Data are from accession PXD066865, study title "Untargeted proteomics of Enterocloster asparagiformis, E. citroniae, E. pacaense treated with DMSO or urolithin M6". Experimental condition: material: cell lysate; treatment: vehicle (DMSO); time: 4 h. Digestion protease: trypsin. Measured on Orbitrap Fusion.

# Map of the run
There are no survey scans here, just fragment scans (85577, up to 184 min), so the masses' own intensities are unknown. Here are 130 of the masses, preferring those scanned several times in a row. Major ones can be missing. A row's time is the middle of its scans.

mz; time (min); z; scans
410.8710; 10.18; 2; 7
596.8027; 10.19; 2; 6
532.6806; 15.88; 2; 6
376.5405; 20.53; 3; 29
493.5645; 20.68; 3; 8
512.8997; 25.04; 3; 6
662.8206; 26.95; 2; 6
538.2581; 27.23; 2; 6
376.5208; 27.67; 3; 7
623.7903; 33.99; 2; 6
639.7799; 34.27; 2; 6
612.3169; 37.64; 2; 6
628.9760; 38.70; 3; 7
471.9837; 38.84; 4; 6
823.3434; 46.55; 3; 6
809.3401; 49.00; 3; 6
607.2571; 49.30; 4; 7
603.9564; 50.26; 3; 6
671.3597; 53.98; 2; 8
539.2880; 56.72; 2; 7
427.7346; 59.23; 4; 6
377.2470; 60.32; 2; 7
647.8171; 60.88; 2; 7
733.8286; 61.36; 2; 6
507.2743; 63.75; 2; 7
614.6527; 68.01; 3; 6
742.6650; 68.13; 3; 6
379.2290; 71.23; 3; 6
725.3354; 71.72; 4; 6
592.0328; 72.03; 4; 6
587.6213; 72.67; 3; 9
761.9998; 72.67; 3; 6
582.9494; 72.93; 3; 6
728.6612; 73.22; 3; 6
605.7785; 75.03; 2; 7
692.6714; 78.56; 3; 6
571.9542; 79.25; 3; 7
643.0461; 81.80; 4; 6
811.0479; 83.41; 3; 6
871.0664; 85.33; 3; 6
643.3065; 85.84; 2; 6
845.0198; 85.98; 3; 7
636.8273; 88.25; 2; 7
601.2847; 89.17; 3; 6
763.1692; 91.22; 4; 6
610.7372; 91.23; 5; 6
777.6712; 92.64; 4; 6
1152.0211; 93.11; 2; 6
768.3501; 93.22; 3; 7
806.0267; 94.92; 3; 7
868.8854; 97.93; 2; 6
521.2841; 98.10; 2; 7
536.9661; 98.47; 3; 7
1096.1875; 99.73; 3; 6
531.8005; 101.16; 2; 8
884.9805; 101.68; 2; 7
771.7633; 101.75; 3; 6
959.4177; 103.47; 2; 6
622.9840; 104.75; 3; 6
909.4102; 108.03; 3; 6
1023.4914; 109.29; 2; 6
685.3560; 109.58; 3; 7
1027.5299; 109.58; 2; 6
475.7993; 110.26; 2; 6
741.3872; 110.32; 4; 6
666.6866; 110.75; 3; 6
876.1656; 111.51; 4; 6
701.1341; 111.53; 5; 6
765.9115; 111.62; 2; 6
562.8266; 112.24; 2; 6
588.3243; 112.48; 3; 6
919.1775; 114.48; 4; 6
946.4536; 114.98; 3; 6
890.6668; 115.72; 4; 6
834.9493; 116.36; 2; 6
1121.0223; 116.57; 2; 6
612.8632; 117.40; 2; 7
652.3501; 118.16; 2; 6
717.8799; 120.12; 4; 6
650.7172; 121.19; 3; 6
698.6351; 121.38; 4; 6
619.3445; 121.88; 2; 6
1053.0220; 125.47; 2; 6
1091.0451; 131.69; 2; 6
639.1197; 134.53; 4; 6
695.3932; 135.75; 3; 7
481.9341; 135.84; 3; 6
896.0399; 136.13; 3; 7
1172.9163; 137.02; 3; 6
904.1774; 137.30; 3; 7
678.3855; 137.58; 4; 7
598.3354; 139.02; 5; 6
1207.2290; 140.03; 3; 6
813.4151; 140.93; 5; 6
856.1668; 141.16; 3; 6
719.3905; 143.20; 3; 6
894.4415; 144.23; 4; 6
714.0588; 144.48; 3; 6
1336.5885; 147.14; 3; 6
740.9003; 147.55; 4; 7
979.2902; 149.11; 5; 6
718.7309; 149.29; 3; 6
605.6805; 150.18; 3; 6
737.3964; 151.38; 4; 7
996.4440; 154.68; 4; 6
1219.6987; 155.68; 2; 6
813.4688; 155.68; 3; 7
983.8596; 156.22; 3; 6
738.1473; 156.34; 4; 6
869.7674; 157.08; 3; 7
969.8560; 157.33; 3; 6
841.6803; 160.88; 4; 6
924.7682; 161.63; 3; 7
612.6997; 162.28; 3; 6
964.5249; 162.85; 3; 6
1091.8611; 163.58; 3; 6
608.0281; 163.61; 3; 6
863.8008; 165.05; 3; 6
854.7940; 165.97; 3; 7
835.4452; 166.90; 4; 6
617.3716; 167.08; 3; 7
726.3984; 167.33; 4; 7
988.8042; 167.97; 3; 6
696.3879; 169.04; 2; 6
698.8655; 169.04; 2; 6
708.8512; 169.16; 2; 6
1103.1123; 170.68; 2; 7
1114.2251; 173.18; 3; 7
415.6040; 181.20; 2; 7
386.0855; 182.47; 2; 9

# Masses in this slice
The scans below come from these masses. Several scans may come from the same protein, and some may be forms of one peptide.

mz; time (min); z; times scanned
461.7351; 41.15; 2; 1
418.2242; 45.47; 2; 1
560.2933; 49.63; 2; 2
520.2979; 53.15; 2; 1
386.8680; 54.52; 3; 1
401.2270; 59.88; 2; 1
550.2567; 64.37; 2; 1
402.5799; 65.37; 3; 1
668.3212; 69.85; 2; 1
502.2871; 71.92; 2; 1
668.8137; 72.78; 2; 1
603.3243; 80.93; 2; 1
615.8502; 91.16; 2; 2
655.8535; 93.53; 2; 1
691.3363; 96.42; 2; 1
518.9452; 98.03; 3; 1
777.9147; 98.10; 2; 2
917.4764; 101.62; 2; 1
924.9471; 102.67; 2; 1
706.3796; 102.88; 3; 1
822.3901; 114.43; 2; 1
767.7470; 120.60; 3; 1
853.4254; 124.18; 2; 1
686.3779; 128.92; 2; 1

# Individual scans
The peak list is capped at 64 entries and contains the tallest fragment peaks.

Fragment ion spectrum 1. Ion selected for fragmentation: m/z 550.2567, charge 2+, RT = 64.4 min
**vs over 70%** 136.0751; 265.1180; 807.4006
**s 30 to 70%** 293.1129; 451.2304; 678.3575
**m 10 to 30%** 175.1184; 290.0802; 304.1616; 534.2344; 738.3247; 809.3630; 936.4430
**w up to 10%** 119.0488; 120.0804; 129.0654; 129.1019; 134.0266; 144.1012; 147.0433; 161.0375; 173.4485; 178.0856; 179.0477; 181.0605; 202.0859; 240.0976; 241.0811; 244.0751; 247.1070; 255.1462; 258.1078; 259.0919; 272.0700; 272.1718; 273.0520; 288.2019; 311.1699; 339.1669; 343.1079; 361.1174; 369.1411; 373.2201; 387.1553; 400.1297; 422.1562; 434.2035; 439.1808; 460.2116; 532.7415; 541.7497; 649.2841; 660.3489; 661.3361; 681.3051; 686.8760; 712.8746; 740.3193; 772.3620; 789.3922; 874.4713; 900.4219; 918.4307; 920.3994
Peak labels: y1 +R at 175.1184, y2 +E at 304.1616, y3 +F at 451.2304, y5 +QV at 678.3575, y6 +E at 807.4006, y7 +E at 936.4430, b2 +YE at 293.1129, b3 +E at 422.1562, b5 +QV at 649.2841, y3-NH3 at 434.2035, y5-H2O at 660.3489, y5-NH3 at 661.3361, y6-H2O at 789.3922, y7-H2O at 918.4307, y7-NH3^2 at 460.2116, a2 at 265.1180, int EQ-H2O at 240.0976, int EE-H2O at 241.0811, int EQ at 258.1078, int EE at 259.0919, imm F at 120.0804, imm Y at 136.0751
Possible peptides:
1. YEEQVFER (confidence 99%)
Source protein: FAD-dependent oxidoreductase (WMQ36_23550, A0ABV1DC47, Enterocloster hominis)

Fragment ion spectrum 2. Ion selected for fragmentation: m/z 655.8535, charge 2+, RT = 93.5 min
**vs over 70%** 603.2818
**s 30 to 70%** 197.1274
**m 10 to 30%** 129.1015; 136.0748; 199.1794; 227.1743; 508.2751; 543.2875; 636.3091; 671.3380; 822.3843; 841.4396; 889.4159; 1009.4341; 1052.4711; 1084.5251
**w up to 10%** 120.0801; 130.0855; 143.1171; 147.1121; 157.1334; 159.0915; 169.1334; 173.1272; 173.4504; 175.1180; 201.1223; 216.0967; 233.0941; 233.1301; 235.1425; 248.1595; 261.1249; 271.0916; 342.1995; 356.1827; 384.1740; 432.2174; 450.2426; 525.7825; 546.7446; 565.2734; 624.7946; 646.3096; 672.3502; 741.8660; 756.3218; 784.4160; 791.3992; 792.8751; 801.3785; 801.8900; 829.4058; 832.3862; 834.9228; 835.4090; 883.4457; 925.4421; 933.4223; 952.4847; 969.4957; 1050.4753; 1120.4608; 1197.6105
Peak labels: y1 +K at 147.1121, y2 +T at 248.1595, y4 +PY at 508.2751, y5 +Y at 671.3380, y6 +L at 784.4160, y7 +G at 841.4396, y8 +Q at 969.4957, y9 +D at 1084.5251, y10 +L at 1197.6105, b2 +LL at 227.1743, b3 +D at 342.1995, y1-H2O at 129.1015, y1-NH3 at 130.0855, y8-NH3 at 952.4847, b8-NH3 at 883.4457, a2 at 199.1794, imm Y at 136.0748
Possible peptides:
1. LLDQGLYPYTK (confidence 99%)
Source protein: Anaerobic ribonucleoside-triphosphate reductase (nrdD, C0CXR4, [Clostridium] asparagiforme)
Another precursor seems to contribute: M(ox)LYGWVDAGER, charge 2, m/z 656.80; its peaks: y1 at 175.1180, b2 at 261.1249, y4 at 432.2174, y6 at 646.3096, y7 at 832.3862, y8 at 889.4159, b9 at 1009.4341, y9 at 1052.4711

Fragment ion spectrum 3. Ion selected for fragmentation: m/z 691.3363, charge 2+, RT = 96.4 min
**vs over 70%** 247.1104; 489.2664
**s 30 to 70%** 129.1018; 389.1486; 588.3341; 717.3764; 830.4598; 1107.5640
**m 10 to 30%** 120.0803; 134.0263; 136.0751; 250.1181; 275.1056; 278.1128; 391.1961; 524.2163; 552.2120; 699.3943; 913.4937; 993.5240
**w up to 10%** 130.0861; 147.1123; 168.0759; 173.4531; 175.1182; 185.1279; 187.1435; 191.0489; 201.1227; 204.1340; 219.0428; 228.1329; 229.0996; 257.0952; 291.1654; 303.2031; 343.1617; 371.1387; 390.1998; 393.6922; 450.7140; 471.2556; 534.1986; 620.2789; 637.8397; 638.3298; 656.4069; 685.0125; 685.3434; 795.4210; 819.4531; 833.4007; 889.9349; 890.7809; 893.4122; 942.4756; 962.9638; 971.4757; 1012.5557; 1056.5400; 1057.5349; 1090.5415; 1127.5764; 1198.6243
Peak labels: y1 +K at 147.1123, y2 +G at 204.1340, y3 +S at 291.1654, y5 +PT at 489.2664, y6 +V at 588.3341, y7 +E at 717.3764, y8 +L at 830.4598, y9 +Y at 993.5240, y10 +N at 1107.5640, b2 +C[+58.0055]I at 275.1056, b3 +N at 389.1486, b4 +Y at 552.2120, b7 +LEV at 893.4122, y1-H2O at 129.1018, y1-NH3 at 130.0861, y5-H2O at 471.2556, y10-NH3 at 1090.5415, b2-H2O at 257.0952, b3-H2O at 371.1387, b4-H2O at 534.1986, a1 at 134.0263, a2 at 247.1104, a4 at 524.2163, int IN at 228.1329, int NY-CO at 250.1181, int NY at 278.1128, int PTSG at 343.1617, int INY at 391.1961, imm Y at 136.0751
Possible peptides:
1. C[+58.0055]INYLEVPTSGK (confidence 90%)
Source protein: ATP-binding cassette domain-containing protein (WMQ36_23835, A0ABV1DCA5, Enterocloster hominis)

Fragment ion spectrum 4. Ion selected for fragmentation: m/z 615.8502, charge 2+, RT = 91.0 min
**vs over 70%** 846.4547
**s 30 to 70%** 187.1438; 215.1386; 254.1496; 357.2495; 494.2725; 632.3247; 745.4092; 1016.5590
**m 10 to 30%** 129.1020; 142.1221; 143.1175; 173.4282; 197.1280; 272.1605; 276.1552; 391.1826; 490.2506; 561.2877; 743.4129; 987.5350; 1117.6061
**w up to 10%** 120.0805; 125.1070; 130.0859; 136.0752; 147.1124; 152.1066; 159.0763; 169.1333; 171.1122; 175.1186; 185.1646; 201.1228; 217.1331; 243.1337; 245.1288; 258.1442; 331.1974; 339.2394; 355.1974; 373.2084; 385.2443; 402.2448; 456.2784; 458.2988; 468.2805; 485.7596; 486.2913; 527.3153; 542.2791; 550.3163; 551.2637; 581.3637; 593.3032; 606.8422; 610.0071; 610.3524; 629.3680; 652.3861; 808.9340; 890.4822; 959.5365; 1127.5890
Peak labels: y1 +K at 147.1124, y2 +E at 276.1552, y3 +D at 391.1826, y4 +V at 490.2506, y5 +A at 561.2877, y6 +A at 632.3247, y7 +L at 745.4092, y7^2 at 373.2084, y8 +T at 846.4547, y9 +I at 959.5365, y10 +G at 1016.5590, y11 +T at 1117.6061, b2 +LT at 215.1386, b3 +G at 272.1605, b4 +I at 385.2443, b5 +T at 486.2913, y1-H2O at 129.1020, y1-NH3 at 130.0859, y2-H2O at 258.1442, b2-H2O at 197.1280, b3-H2O at 254.1496, b5-H2O at 468.2805, b6-H2O at 581.3637, a2 at 187.1438, a4 at 357.2495, a5 at 458.2988, prec-H2O^2 at 606.8422, int GI-CO at 143.1175, int TG at 159.0763, int GI at 171.1122
Possible peptides:
1. LTGITLAAVDEK (confidence 99%)
Source protein: FAD-dependent oxidoreductase (WMQ36_23550, A0ABV1DC47, Enterocloster hominis)

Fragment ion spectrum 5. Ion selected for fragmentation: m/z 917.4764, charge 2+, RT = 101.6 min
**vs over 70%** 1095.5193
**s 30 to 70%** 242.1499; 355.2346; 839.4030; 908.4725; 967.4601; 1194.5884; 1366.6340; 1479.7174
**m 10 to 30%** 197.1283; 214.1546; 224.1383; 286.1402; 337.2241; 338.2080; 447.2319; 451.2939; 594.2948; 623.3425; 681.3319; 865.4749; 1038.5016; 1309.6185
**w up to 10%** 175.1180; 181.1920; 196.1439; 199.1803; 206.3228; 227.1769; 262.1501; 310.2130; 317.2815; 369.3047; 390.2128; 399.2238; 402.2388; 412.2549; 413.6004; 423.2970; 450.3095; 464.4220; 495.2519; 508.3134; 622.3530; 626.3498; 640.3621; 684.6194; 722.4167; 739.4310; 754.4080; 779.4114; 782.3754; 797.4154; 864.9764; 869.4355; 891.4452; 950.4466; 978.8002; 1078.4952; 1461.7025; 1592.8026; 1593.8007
Peak labels: y1 +R at 175.1180, y2 +S at 262.1501, y3 +Q at 390.2128, y4 +G at 447.2319, y5 +F at 594.2948, y6 +S at 681.3319, y7 +T at 782.3754, y8 +G at 839.4030, y9 +Q at 967.4601, y10 +A at 1038.5016, y11 +G at 1095.5193, y12 +V at 1194.5884, y13 +D at 1309.6185, y14 +G at 1366.6340, y15 +L at 1479.7174, y16 +I at 1592.8026, b2 +QL at 242.1499, b3 +I at 355.2346, b6 +LGD at 640.3621, b7 +V at 739.4310, y11-NH3 at 1078.4952, y15-H2O at 1461.7025, b2-H2O at 224.1383, b3-H2O at 337.2241, b3-NH3 at 338.2080, b4-H2O at 450.3095, b4-NH3 at 451.2939, b5-NH3 at 508.3134, b6-H2O at 622.3530, b6-NH3 at 623.3425, b7-NH3 at 722.4167, a2 at 214.1546, prec-H2O^2 at 908.4725, int LI-CO at 199.1803, int LI at 227.1769, int LGD at 286.1402, int ILGD at 399.2238, y16+i at 1593.8007
Possible peptides:
1. QLILGDVGAQGTSFGQSR (confidence 99%)
Source protein: ATP-binding cassette domain-containing protein (WMQ36_23835, A0ABV1DCA5, Enterocloster hominis)

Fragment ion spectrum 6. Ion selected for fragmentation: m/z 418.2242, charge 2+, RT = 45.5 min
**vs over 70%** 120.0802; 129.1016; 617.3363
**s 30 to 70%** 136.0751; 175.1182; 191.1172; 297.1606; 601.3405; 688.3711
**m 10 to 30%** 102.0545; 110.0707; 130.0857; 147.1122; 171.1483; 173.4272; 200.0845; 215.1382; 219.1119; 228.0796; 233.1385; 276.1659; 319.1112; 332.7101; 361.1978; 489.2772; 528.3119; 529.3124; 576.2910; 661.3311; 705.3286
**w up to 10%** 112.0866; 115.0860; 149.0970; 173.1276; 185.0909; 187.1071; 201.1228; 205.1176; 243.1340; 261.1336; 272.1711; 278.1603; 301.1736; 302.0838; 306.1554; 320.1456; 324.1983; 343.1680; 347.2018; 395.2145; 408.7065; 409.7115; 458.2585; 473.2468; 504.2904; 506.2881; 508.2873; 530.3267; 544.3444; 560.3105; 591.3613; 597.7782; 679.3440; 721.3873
Peak labels: y1 +R at 175.1182, y4 +SNI at 489.2772, y5 +A at 560.3105, y6 +G at 617.3363, y7 +A at 688.3711, b2 +FA at 219.1119, b7 at 661.3311, a2 at 191.1172, prec-NH3^2 at 409.7115, imm R-NH3 at 112.0866, imm F at 120.0802
Possible peptides:
1. FAGASNIR (confidence 80%)
Source protein: Anaerobic ribonucleoside-triphosphate reductase (nrdD, C0CXR4, [Clostridium] asparagiforme), if the peptide is right

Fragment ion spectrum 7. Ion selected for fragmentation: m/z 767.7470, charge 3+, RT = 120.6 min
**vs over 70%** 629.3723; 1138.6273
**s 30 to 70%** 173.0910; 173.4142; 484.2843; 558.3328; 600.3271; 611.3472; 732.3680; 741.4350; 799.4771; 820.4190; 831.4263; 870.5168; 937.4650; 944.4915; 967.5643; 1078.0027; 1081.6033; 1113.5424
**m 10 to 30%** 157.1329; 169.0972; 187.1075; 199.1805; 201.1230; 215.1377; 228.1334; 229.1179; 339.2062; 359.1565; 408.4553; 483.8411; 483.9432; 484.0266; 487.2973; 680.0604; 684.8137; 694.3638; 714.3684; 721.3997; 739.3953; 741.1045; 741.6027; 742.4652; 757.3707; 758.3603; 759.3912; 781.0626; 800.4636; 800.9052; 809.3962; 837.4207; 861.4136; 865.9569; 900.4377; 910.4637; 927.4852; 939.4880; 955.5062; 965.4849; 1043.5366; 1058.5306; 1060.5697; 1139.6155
Peak labels: y5 at 487.2973, y6 +A at 558.3328, y7 +A at 629.3723, y8 +L at 742.4652, y9 +G at 799.4771, y10 +A at 870.5168, y11 +P at 967.5643, y11^2 at 484.2843, y13 +GG at 1081.6033, y14 +G at 1138.6273, int IGG at 228.1334
Possible peptides:
1. (ac)-M(ox)KEYDIVIIGGGPAGLAAAVAAR (confidence 90%)
Source protein: FAD-dependent oxidoreductase (WMQ36_23550, A0ABV1DC47, Enterocloster hominis)

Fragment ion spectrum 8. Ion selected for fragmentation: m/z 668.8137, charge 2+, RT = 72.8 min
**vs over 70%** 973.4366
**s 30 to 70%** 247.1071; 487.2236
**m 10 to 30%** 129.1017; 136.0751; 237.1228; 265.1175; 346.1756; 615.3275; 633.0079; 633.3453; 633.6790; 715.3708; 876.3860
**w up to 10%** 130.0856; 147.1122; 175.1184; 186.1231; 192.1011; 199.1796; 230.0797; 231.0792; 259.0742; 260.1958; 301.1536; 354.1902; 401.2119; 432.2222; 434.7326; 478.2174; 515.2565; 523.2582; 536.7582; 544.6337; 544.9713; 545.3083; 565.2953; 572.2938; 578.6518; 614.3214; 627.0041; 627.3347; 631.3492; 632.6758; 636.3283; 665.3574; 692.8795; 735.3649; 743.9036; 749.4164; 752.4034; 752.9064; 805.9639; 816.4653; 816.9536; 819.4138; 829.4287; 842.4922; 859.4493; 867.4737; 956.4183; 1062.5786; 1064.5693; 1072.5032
Peak labels: y1 +R at 175.1184, y3 +PE at 401.2119, y4 +N at 515.2565, y5 +V at 614.3214, y6 +T at 715.3708, y7 +C[+58.0055] at 876.3860, y8 +P at 973.4366, y8^2 at 487.2236, y9 +V at 1072.5032, y9^2 at 536.7582, b2 +YT at 265.1175, y8-NH3 at 956.4183, y8-H2O^2 at 478.2174, b2-H2O at 247.1071, b3-H2O at 346.1756, a2 at 237.1228, int PC[+58.0055]-CO at 231.0792, int PC[+58.0055] at 259.0742, imm Y at 136.0751
Possible peptides:
1. YTVPC[+58.0055]TVNPER (confidence 90%)
Source protein: FAD-dependent oxidoreductase (WMQ36_23550, A0ABV1DC47, Enterocloster hominis)

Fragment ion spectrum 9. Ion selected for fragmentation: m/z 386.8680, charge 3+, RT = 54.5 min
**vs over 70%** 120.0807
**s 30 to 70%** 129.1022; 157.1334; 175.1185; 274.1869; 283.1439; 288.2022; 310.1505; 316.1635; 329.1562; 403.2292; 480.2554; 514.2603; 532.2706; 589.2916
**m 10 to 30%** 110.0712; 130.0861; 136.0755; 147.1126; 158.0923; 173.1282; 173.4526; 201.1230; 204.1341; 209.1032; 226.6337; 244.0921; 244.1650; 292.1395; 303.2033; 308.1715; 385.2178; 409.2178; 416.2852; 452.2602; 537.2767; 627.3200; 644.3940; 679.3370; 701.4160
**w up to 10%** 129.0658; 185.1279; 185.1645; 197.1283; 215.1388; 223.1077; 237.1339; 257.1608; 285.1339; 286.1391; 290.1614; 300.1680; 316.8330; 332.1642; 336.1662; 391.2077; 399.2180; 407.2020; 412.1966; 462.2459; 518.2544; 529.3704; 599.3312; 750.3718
Peak labels: y1 +R at 175.1185, y2 +V at 274.1869, y3 +E at 403.2292, y4 +E at 532.2706, y5 +F at 679.3370, y6 +A at 750.3718, b3 +TAH at 310.1505, b4 +V at 409.2178, b5 +A at 480.2554, b6 +F at 627.3200, y1-NH3 at 158.0923, y2-NH3 at 257.1608, y3-H2O at 385.2178, y4-H2O at 514.2603, b3-H2O at 292.1395, b4-H2O at 391.2077, b5-H2O at 462.2459, a5 at 452.2602, a6 at 599.3312, int AH at 209.1032, int HV at 237.1339, int AHV at 308.1715, imm H at 110.0712, imm F at 120.0807
Possible peptides:
1. TAHVAFEEVR (confidence 99%)
Source protein: ATP-binding cassette domain-containing protein (WMQ36_23835, A0ABV1DCA5, Enterocloster hominis)
Another precursor seems to contribute: AGDILVGK, charge 2, m/z 386.73; its peaks: b2 at 129.0658, y1 at 147.1126, y2 at 204.1341, b3 at 244.0921, y3 at 303.2033, y4 at 416.2852, y5 at 529.3704, y6 at 644.3940, y7 at 701.4160

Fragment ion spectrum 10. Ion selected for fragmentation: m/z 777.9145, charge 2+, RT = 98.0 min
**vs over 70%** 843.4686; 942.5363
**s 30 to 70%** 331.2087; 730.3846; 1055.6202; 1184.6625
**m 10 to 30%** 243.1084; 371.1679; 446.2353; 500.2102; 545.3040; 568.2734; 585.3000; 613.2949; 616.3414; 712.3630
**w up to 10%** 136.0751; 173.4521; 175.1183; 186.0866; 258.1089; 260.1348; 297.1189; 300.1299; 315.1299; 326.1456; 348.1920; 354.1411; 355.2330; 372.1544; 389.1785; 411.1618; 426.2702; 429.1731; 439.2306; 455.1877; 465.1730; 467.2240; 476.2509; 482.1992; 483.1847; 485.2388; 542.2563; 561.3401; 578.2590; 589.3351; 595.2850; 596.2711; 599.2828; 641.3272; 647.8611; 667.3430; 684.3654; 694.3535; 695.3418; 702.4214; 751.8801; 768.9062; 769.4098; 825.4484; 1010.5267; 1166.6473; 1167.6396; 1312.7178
Peak labels: y1 +R at 175.1183, y3 +GV at 331.2087, y4 +D at 446.2353, y5 +V at 545.3040, y6 +A at 616.3414, y7 +N at 730.3846, y8 +L at 843.4686, y9 +V at 942.5363, y10 +I at 1055.6202, y11 +E at 1184.6625, y12 +Q at 1312.7178, b3 +AGG at 186.0866, b4 +G at 243.1084, b5 +Q at 371.1679, b6 +E at 500.2102, b7 +I at 613.2949, b8 +V at 712.3630, b9 +L at 825.4484, b11 +NA at 1010.5267, y11-H2O at 1166.6473, y11-NH3 at 1167.6396, y12-H2O^2 at 647.8611, b5-NH3 at 354.1411, b6-H2O at 482.1992, b6-NH3 at 483.1847, b7-H2O at 595.2850, b7-NH3 at 596.2711, b8-H2O at 694.3535, b8-NH3 at 695.3418, a7 at 585.3000, a8 at 684.3654, prec-H2O^2 at 768.9062, int QE at 258.1089, int GQE-H2O at 297.1189, int GGGQ at 300.1299, int GQE at 315.1299, int GGQE at 372.1544
Possible peptides:
1. AGGGQEIVLNAVDGVR (confidence 99%)
Source protein: FAD-dependent oxidoreductase (WMQ36_23550, A0ABV1DC47, Enterocloster hominis)

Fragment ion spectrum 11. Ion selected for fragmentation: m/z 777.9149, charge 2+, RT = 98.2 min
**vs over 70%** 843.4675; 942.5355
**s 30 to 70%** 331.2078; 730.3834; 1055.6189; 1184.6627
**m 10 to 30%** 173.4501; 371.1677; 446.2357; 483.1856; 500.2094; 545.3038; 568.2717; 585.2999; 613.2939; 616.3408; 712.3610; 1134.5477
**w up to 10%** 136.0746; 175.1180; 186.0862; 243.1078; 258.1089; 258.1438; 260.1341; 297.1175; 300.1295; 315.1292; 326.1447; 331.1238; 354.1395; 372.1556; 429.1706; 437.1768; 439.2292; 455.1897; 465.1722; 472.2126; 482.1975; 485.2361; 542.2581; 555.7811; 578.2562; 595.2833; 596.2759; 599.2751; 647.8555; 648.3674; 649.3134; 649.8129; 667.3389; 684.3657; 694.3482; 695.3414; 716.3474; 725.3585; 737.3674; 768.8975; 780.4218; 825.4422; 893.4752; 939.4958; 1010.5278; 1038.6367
The same precursor as scan 10 and at about the same time. Recurring here: scan 10's y4, y5, y6, y7, y8, y9, y10 and y11.
Peak labels: y1 +R at 175.1180, y3 +GV at 331.2078, y4 +D at 446.2357, y5 +V at 545.3038, y6 +A at 616.3408, y7 +N at 730.3834, y8 +L at 843.4675, y9 +V at 942.5355, y10 +I at 1055.6189, y11 +E at 1184.6627, b3 +AGG at 186.0862, b4 +G at 243.1078, b5 +Q at 371.1677, b6 +E at 500.2094, b7 +I at 613.2939, b8 +V at 712.3610, b9 +L at 825.4422, b10 +N at 939.4958, b11 +A at 1010.5278, y12-H2O^2 at 647.8555, b5-NH3 at 354.1395, b6-H2O at 482.1975, b6-NH3 at 483.1856, b7-H2O at 595.2833, b8-H2O at 694.3482, b8-NH3 at 695.3414, a6 at 472.2126, a7 at 585.2999, a8 at 684.3657, int QE at 258.1089, int GQE-H2O at 297.1175, int GGGQ at 300.1295, int GQE at 315.1292
Possible peptides:
1. AGGGQEIVLNAVDGVR (confidence 99%)
Source protein: FAD-dependent oxidoreductase (WMQ36_23550, A0ABV1DC47, Enterocloster hominis)

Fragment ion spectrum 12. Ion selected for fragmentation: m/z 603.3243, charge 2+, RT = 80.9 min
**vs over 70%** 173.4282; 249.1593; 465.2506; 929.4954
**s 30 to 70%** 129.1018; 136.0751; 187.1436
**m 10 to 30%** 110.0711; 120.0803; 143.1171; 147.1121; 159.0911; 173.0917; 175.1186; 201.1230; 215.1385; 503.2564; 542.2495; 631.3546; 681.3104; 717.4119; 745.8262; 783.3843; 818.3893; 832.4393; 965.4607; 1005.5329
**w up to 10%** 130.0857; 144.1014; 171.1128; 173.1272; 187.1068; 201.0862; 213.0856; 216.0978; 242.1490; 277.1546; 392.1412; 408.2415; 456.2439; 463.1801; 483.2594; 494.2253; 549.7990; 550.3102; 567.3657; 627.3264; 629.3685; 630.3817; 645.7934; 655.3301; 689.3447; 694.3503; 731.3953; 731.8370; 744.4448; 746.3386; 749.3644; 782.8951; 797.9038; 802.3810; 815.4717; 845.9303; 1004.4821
Peak labels: y1 +K at 147.1121, y5 at 630.3817, y6 +S at 717.4119, y7 +D at 832.4393, y8 +P at 929.4954, y8^2 at 465.2506, b2 +YI at 277.1546, b7 at 818.3893, y1-H2O at 129.1018, y1-NH3 at 130.0857, y8-H2O^2 at 456.2439, a2 at 249.1593, int PD at 213.0856, int LQ at 242.1490, int PDSEIL at 655.3301, imm Y at 136.0751
Possible peptides:
1. YIPDSEILQK (confidence 99%)
Source protein: DUF3160 domain-containing protein (CLOSTASPAR_00425, C0CTX6, [Clostridium] asparagiforme)

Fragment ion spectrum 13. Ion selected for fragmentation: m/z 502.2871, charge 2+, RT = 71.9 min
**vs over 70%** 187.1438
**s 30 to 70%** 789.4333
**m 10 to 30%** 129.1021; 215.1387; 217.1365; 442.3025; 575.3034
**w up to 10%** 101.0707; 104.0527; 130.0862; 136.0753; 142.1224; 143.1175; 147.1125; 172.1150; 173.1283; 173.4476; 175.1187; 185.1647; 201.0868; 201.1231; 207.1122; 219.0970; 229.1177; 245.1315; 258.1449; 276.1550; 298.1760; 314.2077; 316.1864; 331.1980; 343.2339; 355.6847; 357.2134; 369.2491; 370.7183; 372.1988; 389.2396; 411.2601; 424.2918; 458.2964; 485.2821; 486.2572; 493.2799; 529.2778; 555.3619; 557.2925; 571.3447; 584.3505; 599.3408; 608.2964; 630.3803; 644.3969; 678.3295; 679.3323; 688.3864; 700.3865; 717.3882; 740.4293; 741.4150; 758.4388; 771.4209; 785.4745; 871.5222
Peak labels: y2 +EA at 219.0970, y5 +KVE at 575.3034, y6 +I at 688.3864, y7 +T at 789.4333, b2 +TI at 215.1387, b3 +T at 316.1864, b7 at 785.4745, y2-H2O at 201.0868, y5-H2O at 557.2925, y7-H2O at 771.4209, b3-H2O at 298.1760, b4-H2O at 411.2601, a2 at 187.1438, prec-H2O^2 at 493.2799, int VE-CO at 201.1231, int VE at 229.1177, int TIK at 343.2339, int KVE at 357.2134, int TIKV at 442.3025, int KVEE at 486.2572
Possible peptides:
1. TITIKVEEA (confidence 99%)
Source protein: FAD-dependent oxidoreductase (WMQ36_23550, A0ABV1DC47, Enterocloster hominis)

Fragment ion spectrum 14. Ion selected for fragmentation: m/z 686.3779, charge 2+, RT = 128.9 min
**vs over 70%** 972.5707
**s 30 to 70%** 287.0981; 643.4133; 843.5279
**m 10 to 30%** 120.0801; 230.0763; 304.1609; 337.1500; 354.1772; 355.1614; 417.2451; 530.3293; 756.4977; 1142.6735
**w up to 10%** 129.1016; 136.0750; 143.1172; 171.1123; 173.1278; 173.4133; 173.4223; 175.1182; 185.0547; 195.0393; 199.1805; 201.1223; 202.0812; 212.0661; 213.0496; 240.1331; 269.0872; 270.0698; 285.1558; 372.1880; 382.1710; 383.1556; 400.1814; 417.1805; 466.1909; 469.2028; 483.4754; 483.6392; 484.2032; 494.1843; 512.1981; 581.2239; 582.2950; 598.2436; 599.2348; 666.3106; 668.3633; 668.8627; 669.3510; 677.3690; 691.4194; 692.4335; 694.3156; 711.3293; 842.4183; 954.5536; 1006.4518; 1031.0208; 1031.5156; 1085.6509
Peak labels: y1 +R at 175.1182, y2 +E at 304.1609, y3 +L at 417.2451, y4 +I at 530.3293, y5 +L at 643.4133, y6 +I at 756.4977, y7 +S at 843.5279, y8 +E at 972.5707, y9 +I at 1085.6509, y10 +G at 1142.6735, b2 +DN at 230.0763, b3 +G at 287.0981, b4 +I at 400.1814, b8 at 842.4183, y8-H2O at 954.5536, b2-H2O at 212.0661, b2-NH3 at 213.0496, b3-H2O at 269.0872, b3-NH3 at 270.0698, b4-H2O at 382.1710, b4-NH3 at 383.1556, b5-NH3 at 512.1981, b6-H2O at 598.2436, b6-NH3 at 599.2348, b7-H2O at 711.3293, a2 at 202.0812, a4 at 372.1880, prec-H2O^2 at 677.3690, int GI-CO at 143.1172, int GI at 171.1123, int SI-CO at 173.1278, int SI at 201.1223, int NGI at 285.1558
Possible peptides:
1. DNGIESILILER (confidence 99%)
Source protein: FAD-dependent oxidoreductase (WMQ36_23550, A0ABV1DC47, Enterocloster hominis)

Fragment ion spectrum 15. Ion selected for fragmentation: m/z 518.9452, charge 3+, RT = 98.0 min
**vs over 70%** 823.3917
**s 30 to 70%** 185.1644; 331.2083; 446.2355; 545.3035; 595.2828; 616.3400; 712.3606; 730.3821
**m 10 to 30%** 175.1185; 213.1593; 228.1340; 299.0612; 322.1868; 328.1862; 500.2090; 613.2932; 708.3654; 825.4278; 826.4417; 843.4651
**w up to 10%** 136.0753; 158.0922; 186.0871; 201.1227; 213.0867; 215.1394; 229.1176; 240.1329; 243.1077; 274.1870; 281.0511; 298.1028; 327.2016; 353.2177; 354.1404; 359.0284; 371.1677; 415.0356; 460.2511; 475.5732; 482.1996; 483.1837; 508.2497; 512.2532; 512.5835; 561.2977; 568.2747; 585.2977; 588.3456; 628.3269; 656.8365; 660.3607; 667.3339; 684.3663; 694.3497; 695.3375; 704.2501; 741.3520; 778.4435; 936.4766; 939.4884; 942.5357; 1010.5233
The same neutral mass as scan 10, in a different charge state and at about the same time. Recurring here: scan 10's y1, y3, y4, y5, y6, y7, y8 and y9.
Peak labels: y1 +R at 175.1185, y2 +V at 274.1870, y3 +G at 331.2083, y4 +D at 446.2355, y5 +V at 545.3035, y6 +A at 616.3400, y7 +N at 730.3821, y8 +L at 843.4651, y9 +V at 942.5357, b3 +AGG at 186.0871, b4 +G at 243.1077, b5 +Q at 371.1677, b6 +E at 500.2090, b7 +I at 613.2932, b8 +V at 712.3606, b10 +LN at 939.4884, b11 +A at 1010.5233, y8-NH3 at 826.4417, b5-NH3 at 354.1404, b6-H2O at 482.1996, b6-NH3 at 483.1837, b7-H2O at 595.2828, b8-H2O at 694.3497, b8-NH3 at 695.3375, a3 at 158.0922, a7 at 585.2977, a8 at 684.3663, int IV-CO at 185.1644, int IV at 213.1593, int LN at 228.1340, int VLN at 327.2016
Possible peptides:
1. AGGGQEIVLNAVDGVR (confidence 99%)
Source protein: FAD-dependent oxidoreductase (WMQ36_23550, A0ABV1DC47, Enterocloster hominis)

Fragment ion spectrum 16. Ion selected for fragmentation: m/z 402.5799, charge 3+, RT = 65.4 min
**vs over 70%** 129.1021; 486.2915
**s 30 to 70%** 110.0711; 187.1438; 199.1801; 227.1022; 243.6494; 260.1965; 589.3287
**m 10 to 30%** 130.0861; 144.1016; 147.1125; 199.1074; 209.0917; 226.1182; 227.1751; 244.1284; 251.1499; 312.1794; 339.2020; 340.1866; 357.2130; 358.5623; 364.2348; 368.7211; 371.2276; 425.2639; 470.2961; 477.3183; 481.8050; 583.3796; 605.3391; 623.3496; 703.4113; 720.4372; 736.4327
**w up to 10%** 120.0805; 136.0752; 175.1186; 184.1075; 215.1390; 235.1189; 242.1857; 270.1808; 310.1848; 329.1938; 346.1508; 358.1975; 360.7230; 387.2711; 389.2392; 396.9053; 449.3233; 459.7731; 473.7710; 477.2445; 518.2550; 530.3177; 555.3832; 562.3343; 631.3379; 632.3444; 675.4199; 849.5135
Peak labels: y1 +K at 147.1125, y2 +L at 260.1965, y3 +E at 389.2392, y4 +P at 486.2915, y4^2 at 243.6494, y5 +H at 623.3496, y5^2 at 312.1794, y6 +L at 736.4327, y6^2 at 368.7211, y7 +L at 849.5135, y7^2 at 425.2639, y8^2 +L at 481.8050, y9^3 +K at 364.2348, b2 +DK at 244.1284, b3 +L at 357.2130, b4 +L at 470.2961, b5 +L at 583.3796, b6 +H at 720.4372, b6^2 at 360.7230, b8^2 +PE at 473.7710, b9^2 +L at 530.3177, y1-H2O at 129.1021, y1-NH3 at 130.0861, y2-H2O at 242.1857, y3-H2O at 371.2276, y5-H2O at 605.3391, b2-H2O at 226.1182, b2-NH3 at 227.1022, b3-H2O at 339.2020, b3-NH3 at 340.1866, b6-NH3 at 703.4113, a5 at 555.3832, prec-NH3^3 at 396.9053, int LL-CO at 199.1801, int LL at 227.1751, int HP at 235.1189, int LH at 251.1499, int LHPE at 477.2445, int LLLH at 477.3183, imm H at 110.0711
Possible peptides:
1. DKLLLHPELK (confidence 99%)
Source protein: FAD-dependent oxidoreductase (WMQ36_23550, A0ABV1DC47, Enterocloster hominis)

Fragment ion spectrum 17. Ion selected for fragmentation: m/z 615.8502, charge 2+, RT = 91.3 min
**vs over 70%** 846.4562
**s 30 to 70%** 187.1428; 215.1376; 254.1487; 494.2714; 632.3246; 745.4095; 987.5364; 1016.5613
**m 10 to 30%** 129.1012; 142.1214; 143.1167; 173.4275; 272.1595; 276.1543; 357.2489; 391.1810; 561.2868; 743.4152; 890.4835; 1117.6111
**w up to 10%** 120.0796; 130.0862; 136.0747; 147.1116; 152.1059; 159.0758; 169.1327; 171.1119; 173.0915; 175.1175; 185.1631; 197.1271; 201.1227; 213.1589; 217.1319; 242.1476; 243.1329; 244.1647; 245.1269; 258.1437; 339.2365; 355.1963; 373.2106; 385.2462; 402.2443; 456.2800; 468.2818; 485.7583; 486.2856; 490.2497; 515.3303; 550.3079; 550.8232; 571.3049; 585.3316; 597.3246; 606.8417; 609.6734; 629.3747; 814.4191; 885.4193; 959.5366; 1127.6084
Same precursor as scan 4 and at about the same time. Recurring here: that scan's y5, y6, y7, y7^2, y8, y9, y10 and y11.
Peak labels: y1 +K at 147.1116, y2 +E at 276.1543, y3 +D at 391.1810, y4 +V at 490.2497, y5 +A at 561.2868, y6 +A at 632.3246, y7 +L at 745.4095, y7^2 at 373.2106, y8 +T at 846.4562, y9 +I at 959.5366, y10 +G at 1016.5613, y11 +T at 1117.6111, b2 +LT at 215.1376, b3 +G at 272.1595, b4 +I at 385.2462, b5 +T at 486.2856, y1-H2O at 129.1012, y1-NH3 at 130.0862, y2-H2O at 258.1437, y11-H2O^2 at 550.3079, b2-H2O at 197.1271, b3-H2O at 254.1487, b5-H2O at 468.2818, a2 at 187.1428, a3 at 244.1647, a4 at 357.2489, prec-H2O^2 at 606.8417, int GI-CO at 143.1167, int TG at 159.0758, int GI at 171.1119, int AAV at 242.1476
Possible peptides:
1. LTGITLAAVDEK (confidence 99%)
Source protein: FAD-dependent oxidoreductase (WMQ36_23550, A0ABV1DC47, Enterocloster hominis)

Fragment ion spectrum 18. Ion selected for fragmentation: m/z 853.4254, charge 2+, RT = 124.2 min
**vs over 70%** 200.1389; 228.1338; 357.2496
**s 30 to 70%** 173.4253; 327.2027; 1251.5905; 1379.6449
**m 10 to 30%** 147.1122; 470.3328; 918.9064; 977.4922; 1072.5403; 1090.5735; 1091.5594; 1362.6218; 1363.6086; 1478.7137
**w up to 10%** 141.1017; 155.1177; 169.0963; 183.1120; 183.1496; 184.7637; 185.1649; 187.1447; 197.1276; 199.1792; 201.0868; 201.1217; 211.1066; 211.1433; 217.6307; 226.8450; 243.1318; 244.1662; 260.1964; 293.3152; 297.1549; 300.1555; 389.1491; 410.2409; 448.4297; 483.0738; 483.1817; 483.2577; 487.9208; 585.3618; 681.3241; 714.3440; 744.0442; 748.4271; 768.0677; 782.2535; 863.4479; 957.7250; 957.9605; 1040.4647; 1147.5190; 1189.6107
Peak labels: y1 +K at 147.1122, y2 +L at 260.1964, y3 +P at 357.2496, y4 +I at 470.3328, y5 +D at 585.3618, y6 +Y at 748.4271, y7 +D at 863.4479, y8 +N at 977.4922, y9 +L at 1090.5735, y10 +C[+58.0055] at 1251.5905, y11 +Q at 1379.6449, y12 +V at 1478.7137, b2 +NI at 228.1338, b3 +V at 327.2027, y11-NH3 at 1362.6218, y11-H2O^2 at 681.3241, b2-NH3 at 211.1066, a2 at 200.1389, int IP-CO at 183.1496, int IP at 211.1433, int VQC[+58.0055] at 389.1491
Possible peptides:
1. NIVQC[+58.0055]LNDYDIPLK (confidence 90%)
Source protein: FAD-dependent oxidoreductase (WMQ36_23550, A0ABV1DC47, Enterocloster hominis)

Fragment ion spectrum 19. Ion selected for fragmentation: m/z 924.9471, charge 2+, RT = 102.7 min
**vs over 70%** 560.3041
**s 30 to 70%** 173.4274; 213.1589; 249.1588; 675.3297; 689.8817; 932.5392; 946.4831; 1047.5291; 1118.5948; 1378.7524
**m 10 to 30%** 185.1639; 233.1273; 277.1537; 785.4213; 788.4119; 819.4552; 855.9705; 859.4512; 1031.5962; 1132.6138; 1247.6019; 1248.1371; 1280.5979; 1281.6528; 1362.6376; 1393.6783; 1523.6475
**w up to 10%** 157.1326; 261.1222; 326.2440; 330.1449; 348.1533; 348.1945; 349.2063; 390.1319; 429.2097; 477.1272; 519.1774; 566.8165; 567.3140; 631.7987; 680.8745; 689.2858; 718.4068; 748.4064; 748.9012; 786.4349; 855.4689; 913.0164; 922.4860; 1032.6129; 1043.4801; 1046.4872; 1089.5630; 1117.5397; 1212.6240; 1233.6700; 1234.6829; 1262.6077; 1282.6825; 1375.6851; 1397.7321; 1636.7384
Peak labels: y3 +TTK at 349.2063, y5 +PN at 560.3041, y6 +D at 675.3297, y7 +L at 788.4119, y8 +A at 859.4512, y9 +S at 946.4831, y10 +T at 1047.5291, y12 +EA at 1247.6019, y13 +D at 1362.6376, y14 +C[+58.0055] at 1523.6475, y15 +L at 1636.7384, b2 +VL at 213.1589, b3 +L at 326.2440, b10-H2O at 1043.4801, a2 at 185.1639, int LC[+58.0055]D at 390.1319, int C[+58.0055]DEA at 477.1272, int LC[+58.0055]DE at 519.1774
Possible peptides:
1. VLLC[+58.0055]DEATSALDPNTTK (confidence 90%)
Source protein: ATP-binding cassette domain-containing protein (WMQ36_23835, A0ABV1DCA5, Enterocloster hominis)
Another precursor seems to contribute: YIASETGKDVSELPYSVLTSDQLKK, charge 3, m/z 924.48; its peaks: b2 at 277.1537, y6 at 718.4068, y7 at 819.4552, y8 at 932.5392, b12 at 1280.5979, y12 at 1378.7524, b13 at 1393.6783

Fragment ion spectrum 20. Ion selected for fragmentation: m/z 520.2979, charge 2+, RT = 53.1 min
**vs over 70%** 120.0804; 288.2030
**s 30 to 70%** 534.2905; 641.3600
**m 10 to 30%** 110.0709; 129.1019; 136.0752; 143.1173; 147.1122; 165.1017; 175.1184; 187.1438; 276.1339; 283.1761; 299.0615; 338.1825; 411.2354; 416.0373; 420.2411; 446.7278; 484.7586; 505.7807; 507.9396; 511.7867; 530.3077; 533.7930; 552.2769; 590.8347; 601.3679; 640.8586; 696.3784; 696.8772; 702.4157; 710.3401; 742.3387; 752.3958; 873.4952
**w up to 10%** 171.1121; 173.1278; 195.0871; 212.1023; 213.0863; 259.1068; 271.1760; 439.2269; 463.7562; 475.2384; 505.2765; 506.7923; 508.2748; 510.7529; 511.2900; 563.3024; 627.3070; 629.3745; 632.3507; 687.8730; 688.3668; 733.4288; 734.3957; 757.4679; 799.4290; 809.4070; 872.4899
Peak labels: y1 +R at 175.1184, y2 +I at 288.2030, y5 +VVD at 601.3679, y6 +T at 702.4157, y7^2 +H at 420.2411, y8^2 +S at 463.7562, b3 +LSH at 338.1825, b4 +T at 439.2269, b7 +VVD at 752.3958, y2-NH3 at 271.1760, y7-H2O^2 at 411.2354, a2 at 173.1278, prec-H2O^2 at 511.2900, prec-NH3^2 at 511.7867, imm H at 110.0709
Possible peptides:
1. LSHTVVDIR (confidence 99%)
Source protein: FAD-dependent oxidoreductase (WMQ36_23550, A0ABV1DC47, Enterocloster hominis)
Another precursor seems to contribute: FQTIGHDKVNQLR, charge 3, m/z 519.28; its peaks: b2 at 276.1339, y4 at 530.3077, y5 at 629.3745, y6 at 757.4679, y7 at 872.4899

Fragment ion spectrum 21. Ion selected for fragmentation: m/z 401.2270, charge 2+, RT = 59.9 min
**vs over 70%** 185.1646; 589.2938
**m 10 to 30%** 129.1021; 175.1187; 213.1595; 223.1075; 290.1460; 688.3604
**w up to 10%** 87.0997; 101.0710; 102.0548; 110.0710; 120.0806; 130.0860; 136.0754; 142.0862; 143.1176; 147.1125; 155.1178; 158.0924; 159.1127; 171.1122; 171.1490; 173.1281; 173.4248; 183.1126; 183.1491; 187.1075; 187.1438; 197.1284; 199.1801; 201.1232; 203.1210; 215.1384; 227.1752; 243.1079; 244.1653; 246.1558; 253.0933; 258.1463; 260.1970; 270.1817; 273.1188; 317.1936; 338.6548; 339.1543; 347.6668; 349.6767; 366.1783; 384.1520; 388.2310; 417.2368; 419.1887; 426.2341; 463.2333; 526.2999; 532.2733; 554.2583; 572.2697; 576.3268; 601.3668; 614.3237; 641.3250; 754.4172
Peak labels: y1 +R at 175.1187, y2 +D at 290.1460, y3 +E at 419.1887, y4 +L at 532.2733, y5 +G at 589.2938, y6 +V at 688.3604, b2 +LV at 213.1595, b3 +G at 270.1817, y1-NH3 at 158.0924, y2-NH3 at 273.1188, y5-NH3 at 572.2697, a2 at 185.1646, int GL-CO at 143.1176, int GL at 171.1122, imm E at 102.0548
Possible peptides:
1. LVGLEDR (confidence 99%)
Source protein: ATP-binding cassette domain-containing protein (WMQ36_23835, A0ABV1DCA5, Enterocloster hominis)

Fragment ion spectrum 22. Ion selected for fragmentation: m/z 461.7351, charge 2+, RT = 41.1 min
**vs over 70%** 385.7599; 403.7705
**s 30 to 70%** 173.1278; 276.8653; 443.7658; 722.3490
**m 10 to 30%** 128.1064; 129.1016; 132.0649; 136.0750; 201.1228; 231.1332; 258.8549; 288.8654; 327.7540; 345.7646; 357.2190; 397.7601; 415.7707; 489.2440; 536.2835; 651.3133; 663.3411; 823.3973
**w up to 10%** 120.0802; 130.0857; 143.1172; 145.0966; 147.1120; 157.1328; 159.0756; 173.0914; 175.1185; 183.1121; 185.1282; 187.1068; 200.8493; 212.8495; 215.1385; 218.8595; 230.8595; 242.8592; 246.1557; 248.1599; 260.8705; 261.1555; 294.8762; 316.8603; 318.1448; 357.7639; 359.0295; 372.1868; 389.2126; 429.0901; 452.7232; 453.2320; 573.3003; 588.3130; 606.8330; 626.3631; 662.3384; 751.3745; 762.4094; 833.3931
Peak labels: y1 +K at 147.1120, y2 +N at 261.1555, y3 +Q at 389.2126, y4 +F at 536.2835, y5 +D at 651.3133, y6 +A at 722.3490, y7 +T at 823.3973, b2 +VT at 201.1228, y1-H2O at 129.1016, y1-NH3 at 130.0857, y3-NH3 at 372.1868, b2-H2O at 183.1121, a2 at 173.1278, prec-H2O^2 at 452.7232, imm F at 120.0802
Possible peptides:
1. VTADFQNK (confidence 99%)
Source protein: Ribonucleoside-triphosphate reductase (ABID13_003535, A0ABV2G1A3, Enterocloster citroniae)

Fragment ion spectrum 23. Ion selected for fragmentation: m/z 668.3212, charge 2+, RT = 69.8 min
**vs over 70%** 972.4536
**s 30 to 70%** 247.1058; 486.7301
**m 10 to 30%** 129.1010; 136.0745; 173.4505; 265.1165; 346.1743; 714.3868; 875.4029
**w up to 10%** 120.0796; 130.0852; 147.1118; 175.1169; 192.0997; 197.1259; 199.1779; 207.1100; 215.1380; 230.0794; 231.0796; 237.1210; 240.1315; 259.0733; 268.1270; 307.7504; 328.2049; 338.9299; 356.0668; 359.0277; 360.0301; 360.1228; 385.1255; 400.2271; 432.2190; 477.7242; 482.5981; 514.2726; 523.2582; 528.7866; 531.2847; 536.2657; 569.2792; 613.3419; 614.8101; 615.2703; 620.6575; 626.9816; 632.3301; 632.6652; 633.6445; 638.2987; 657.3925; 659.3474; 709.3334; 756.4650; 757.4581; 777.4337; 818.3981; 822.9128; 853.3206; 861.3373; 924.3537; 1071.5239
Peak labels: y1 +R at 175.1169, y3 +PQ at 400.2271, y4 +N at 514.2726, y5 +V at 613.3419, y6 +T at 714.3868, y7 +C[+58.0055] at 875.4029, y8 +P at 972.4536, y8^2 at 486.7301, y9 +V at 1071.5239, y9^2 at 536.2657, b2 +YT at 265.1165, y8-H2O^2 at 477.7242, b2-H2O at 247.1058, b3-H2O at 346.1743, a2 at 237.1210, int VP at 197.1259, int PC[+58.0055]-CO at 231.0796, int PC[+58.0055] at 259.0733, int PC[+58.0055]T at 360.1228, imm Y at 136.0745
Possible peptides:
1. YTVPC[+58.0055]TVNPQR (confidence 90%)
Source protein: a variant or close relative of FAD-dependent oxidoreductase (WMQ36_23550, A0ABV1DC47, Enterocloster hominis)

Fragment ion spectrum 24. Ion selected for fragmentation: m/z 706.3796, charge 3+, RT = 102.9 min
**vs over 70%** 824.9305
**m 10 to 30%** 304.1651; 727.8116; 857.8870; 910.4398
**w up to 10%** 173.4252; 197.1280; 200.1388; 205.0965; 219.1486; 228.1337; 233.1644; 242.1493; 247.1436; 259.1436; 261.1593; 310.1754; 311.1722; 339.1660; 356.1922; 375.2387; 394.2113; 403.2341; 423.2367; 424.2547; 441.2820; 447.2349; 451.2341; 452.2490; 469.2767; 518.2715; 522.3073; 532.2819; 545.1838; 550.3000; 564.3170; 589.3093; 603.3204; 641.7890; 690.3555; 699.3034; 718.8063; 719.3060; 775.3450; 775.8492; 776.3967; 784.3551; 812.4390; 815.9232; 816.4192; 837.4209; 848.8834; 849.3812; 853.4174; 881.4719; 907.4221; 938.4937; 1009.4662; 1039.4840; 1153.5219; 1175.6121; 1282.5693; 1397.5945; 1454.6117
Peak labels: y5 at 532.2819, y6 +A at 603.3204, y7 +S at 690.3555, y8 +F at 837.4209, y12 at 1175.6121, y15^2 +GYR at 776.3967, y16^2 +P at 824.9305, y17^2 +I at 881.4719, y18^2 +N at 938.4937, b3 +GAL at 242.1493, b4 +N at 356.1922, b5 +I at 469.2767, y16-H2O^2 at 815.9232, y16-NH3^2 at 816.4192, b4-NH3 at 339.1660, b5-NH3 at 452.2490, a5 at 441.2820, int LN-CO at 200.1388, int LN at 228.1337, int IF-CO at 233.1644, int IF at 261.1593
Possible peptides:
1. GALNIPGYRPAGIFSAGTAQR (confidence 90%)
Source protein: FAD-dependent oxidoreductase (WMQ36_23550, A0ABV1DC47, Enterocloster hominis)
Another precursor seems to contribute: VGFVFIGDENEGYTAAHYK, charge 3, m/z 706.34; its peaks: b3 at 304.1651, y2 at 310.1754, b4 at 403.2341, y3 at 447.2349, y4 at 518.2715, b5 at 550.3000, y5 at 589.3093, y7 at 853.4174, y8 at 910.4398, y9 at 1039.4840, y10 at 1153.5219, y11 at 1282.5693, y12 at 1397.5945, y13 at 1454.6117

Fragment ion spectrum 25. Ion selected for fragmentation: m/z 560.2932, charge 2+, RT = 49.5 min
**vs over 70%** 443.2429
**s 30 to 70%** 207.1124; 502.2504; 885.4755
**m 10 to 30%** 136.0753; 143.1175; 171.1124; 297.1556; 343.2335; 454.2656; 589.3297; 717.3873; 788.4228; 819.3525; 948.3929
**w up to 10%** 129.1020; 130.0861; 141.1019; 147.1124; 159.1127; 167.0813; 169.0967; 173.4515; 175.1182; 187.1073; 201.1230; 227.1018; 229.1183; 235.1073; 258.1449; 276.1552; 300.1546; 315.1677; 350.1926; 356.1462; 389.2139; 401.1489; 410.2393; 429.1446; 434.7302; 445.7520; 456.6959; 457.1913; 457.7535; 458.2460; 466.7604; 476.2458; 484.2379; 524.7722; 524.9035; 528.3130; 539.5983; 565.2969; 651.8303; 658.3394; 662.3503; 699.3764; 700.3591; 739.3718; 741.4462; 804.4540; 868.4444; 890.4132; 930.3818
Peak labels: y1 +K at 147.1124, y4 +GGQ at 389.2139, y5 +S at 476.2458, y6 +L at 589.3297, y7 +Q at 717.3873, y8 +A at 788.4228, y9 +P at 885.4755, y9^2 at 443.2429, y10^2 +Y at 524.7722, b2 +AY at 235.1073, y1-H2O at 129.1020, y1-NH3 at 130.0861, y2-NH3 at 258.1449, y3-NH3 at 315.1677, y7-H2O at 699.3764, y7-NH3 at 700.3591, y7-H2O^2 at 350.1926, y9-NH3 at 868.4444, y9-NH3^2 at 434.7302, a2 at 207.1124, int PA-CO at 141.1019, int PA at 169.0967, int LS at 201.1230, int PAQ at 297.1556, int PAQL at 410.2393, imm Y at 136.0753
Possible peptides:
1. AYPAQLSGGQK (confidence 99%)
Source protein: ATP-binding cassette domain-containing protein (WMQ36_23835, A0ABV1DCA5, Enterocloster hominis)

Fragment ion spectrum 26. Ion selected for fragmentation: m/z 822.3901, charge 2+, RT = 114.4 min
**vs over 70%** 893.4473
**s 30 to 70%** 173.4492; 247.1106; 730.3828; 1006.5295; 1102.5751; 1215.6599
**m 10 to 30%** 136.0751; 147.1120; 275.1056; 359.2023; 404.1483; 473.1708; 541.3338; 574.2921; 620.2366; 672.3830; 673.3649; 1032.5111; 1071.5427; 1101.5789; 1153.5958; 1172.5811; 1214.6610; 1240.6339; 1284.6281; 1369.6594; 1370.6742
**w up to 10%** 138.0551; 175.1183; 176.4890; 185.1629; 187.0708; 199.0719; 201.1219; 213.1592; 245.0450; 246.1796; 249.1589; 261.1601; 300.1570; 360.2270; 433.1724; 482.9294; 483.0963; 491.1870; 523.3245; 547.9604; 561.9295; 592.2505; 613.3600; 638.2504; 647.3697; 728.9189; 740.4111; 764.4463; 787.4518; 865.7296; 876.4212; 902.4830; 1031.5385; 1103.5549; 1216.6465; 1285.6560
Peak labels: y1 +R at 175.1183, y3 +PS at 359.2023, y5 +NT at 574.2921, y6 +V at 673.3649, y7 +G at 730.3828, y8 +Y at 893.4473, y9 +I at 1006.5295, y10 +F at 1153.5958, y11 +S at 1240.6339, y12 +E at 1369.6594, b2 +C[+58.0055]I at 275.1056, b3 +E at 404.1483, b4 +S at 491.1870, b5 +F at 638.2504, y8-NH3 at 876.4212, b4-H2O at 473.1708, b5-H2O at 620.2366, a2 at 247.1106, int FI at 261.1601, imm Y at 136.0751, y12+i at 1370.6742
Possible peptides:
1. C[+58.0055]IESFIYGVNTPSR (confidence 90%)
Source protein: Ribonucleoside-triphosphate reductase (ABID13_003535, A0ABV2G1A3, Enterocloster citroniae)

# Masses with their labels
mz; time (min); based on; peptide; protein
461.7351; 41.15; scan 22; VTADFQNK; Ribonucleoside-triphosphate reductase (A0ABV2G1A3)
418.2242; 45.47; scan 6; FAGASNIR (uncertain); nrdD, if the peptide is right
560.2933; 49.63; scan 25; AYPAQLSGGQK; ATP-binding cassette domain-containing protein (A0ABV1DCA5)
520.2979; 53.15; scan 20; LSHTVVDIR; FAD-dependent oxidoreductase (A0ABV1DC47)
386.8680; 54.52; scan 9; TAHVAFEEVR; ATP-binding cassette domain-containing protein (A0ABV1DCA5)
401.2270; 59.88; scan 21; LVGLEDR; ATP-binding cassette domain-containing protein (A0ABV1DCA5)
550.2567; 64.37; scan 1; YEEQVFER; FAD-dependent oxidoreductase (A0ABV1DC47)
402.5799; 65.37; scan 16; DKLLLHPELK; FAD-dependent oxidoreductase (A0ABV1DC47)
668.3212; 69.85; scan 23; YTVPC[+58.0055]TVNPQR; a variant or close relative of FAD-dependent oxidoreductase (A0ABV1DC47)
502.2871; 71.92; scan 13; TITIKVEEA; FAD-dependent oxidoreductase (A0ABV1DC47)
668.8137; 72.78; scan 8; YTVPC[+58.0055]TVNPER; FAD-dependent oxidoreductase (A0ABV1DC47)
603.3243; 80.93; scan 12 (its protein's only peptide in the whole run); YIPDSEILQK; DUF3160 domain-containing protein (C0CTX6) (rests on one peptide)
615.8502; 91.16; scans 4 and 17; LTGITLAAVDEK; FAD-dependent oxidoreductase (A0ABV1DC47)
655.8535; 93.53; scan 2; LLDQGLYPYTK; nrdD
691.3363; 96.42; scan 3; C[+58.0055]INYLEVPTSGK; ATP-binding cassette domain-containing protein (A0ABV1DCA5)
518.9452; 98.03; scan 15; AGGGQEIVLNAVDGVR; FAD-dependent oxidoreductase (A0ABV1DC47)
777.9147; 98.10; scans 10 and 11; AGGGQEIVLNAVDGVR; FAD-dependent oxidoreductase (A0ABV1DC47)
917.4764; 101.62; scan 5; QLILGDVGAQGTSFGQSR; ATP-binding cassette domain-containing protein (A0ABV1DCA5)
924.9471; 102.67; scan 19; VLLC[+58.0055]DEATSALDPNTTK; ATP-binding cassette domain-containing protein (A0ABV1DCA5)
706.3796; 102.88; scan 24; GALNIPGYRPAGIFSAGTAQR; FAD-dependent oxidoreductase (A0ABV1DC47)
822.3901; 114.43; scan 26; C[+58.0055]IESFIYGVNTPSR; Ribonucleoside-triphosphate reductase (A0ABV2G1A3)
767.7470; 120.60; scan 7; (ac)-M(ox)KEYDIVIIGGGPAGLAAAVAAR; FAD-dependent oxidoreductase (A0ABV1DC47)
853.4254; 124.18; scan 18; NIVQC[+58.0055]LNDYDIPLK; FAD-dependent oxidoreductase (A0ABV1DC47)
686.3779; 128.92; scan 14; DNGIESILILER; FAD-dependent oxidoreductase (A0ABV1DC47)

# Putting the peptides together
- Scans 1, 4, 7, 8, 10, 11, 13, 14, 15, 16, 17, 18, 20, 23 and 24: 12 peptides of FAD-dependent oxidoreductase (WMQ36_23550, A0ABV1DC47, Enterocloster hominis) or of its close relatives.
- Scans 3, 5, 9, 19, 21 and 25: 6 peptides of ATP-binding cassette domain-containing protein (WMQ36_23835, A0ABV1DCA5, Enterocloster hominis). These scans cover residues 58-69, 135-141, 144-154, 169-185, 247-264 and 329-338 of its 338 residues.
- Scans 22 and 26: 2 peptides of Ribonucleoside-triphosphate reductase (ABID13_003535, A0ABV2G1A3, Enterocloster citroniae). These scans cover residues 46-53 and 251-264 of its 804 residues.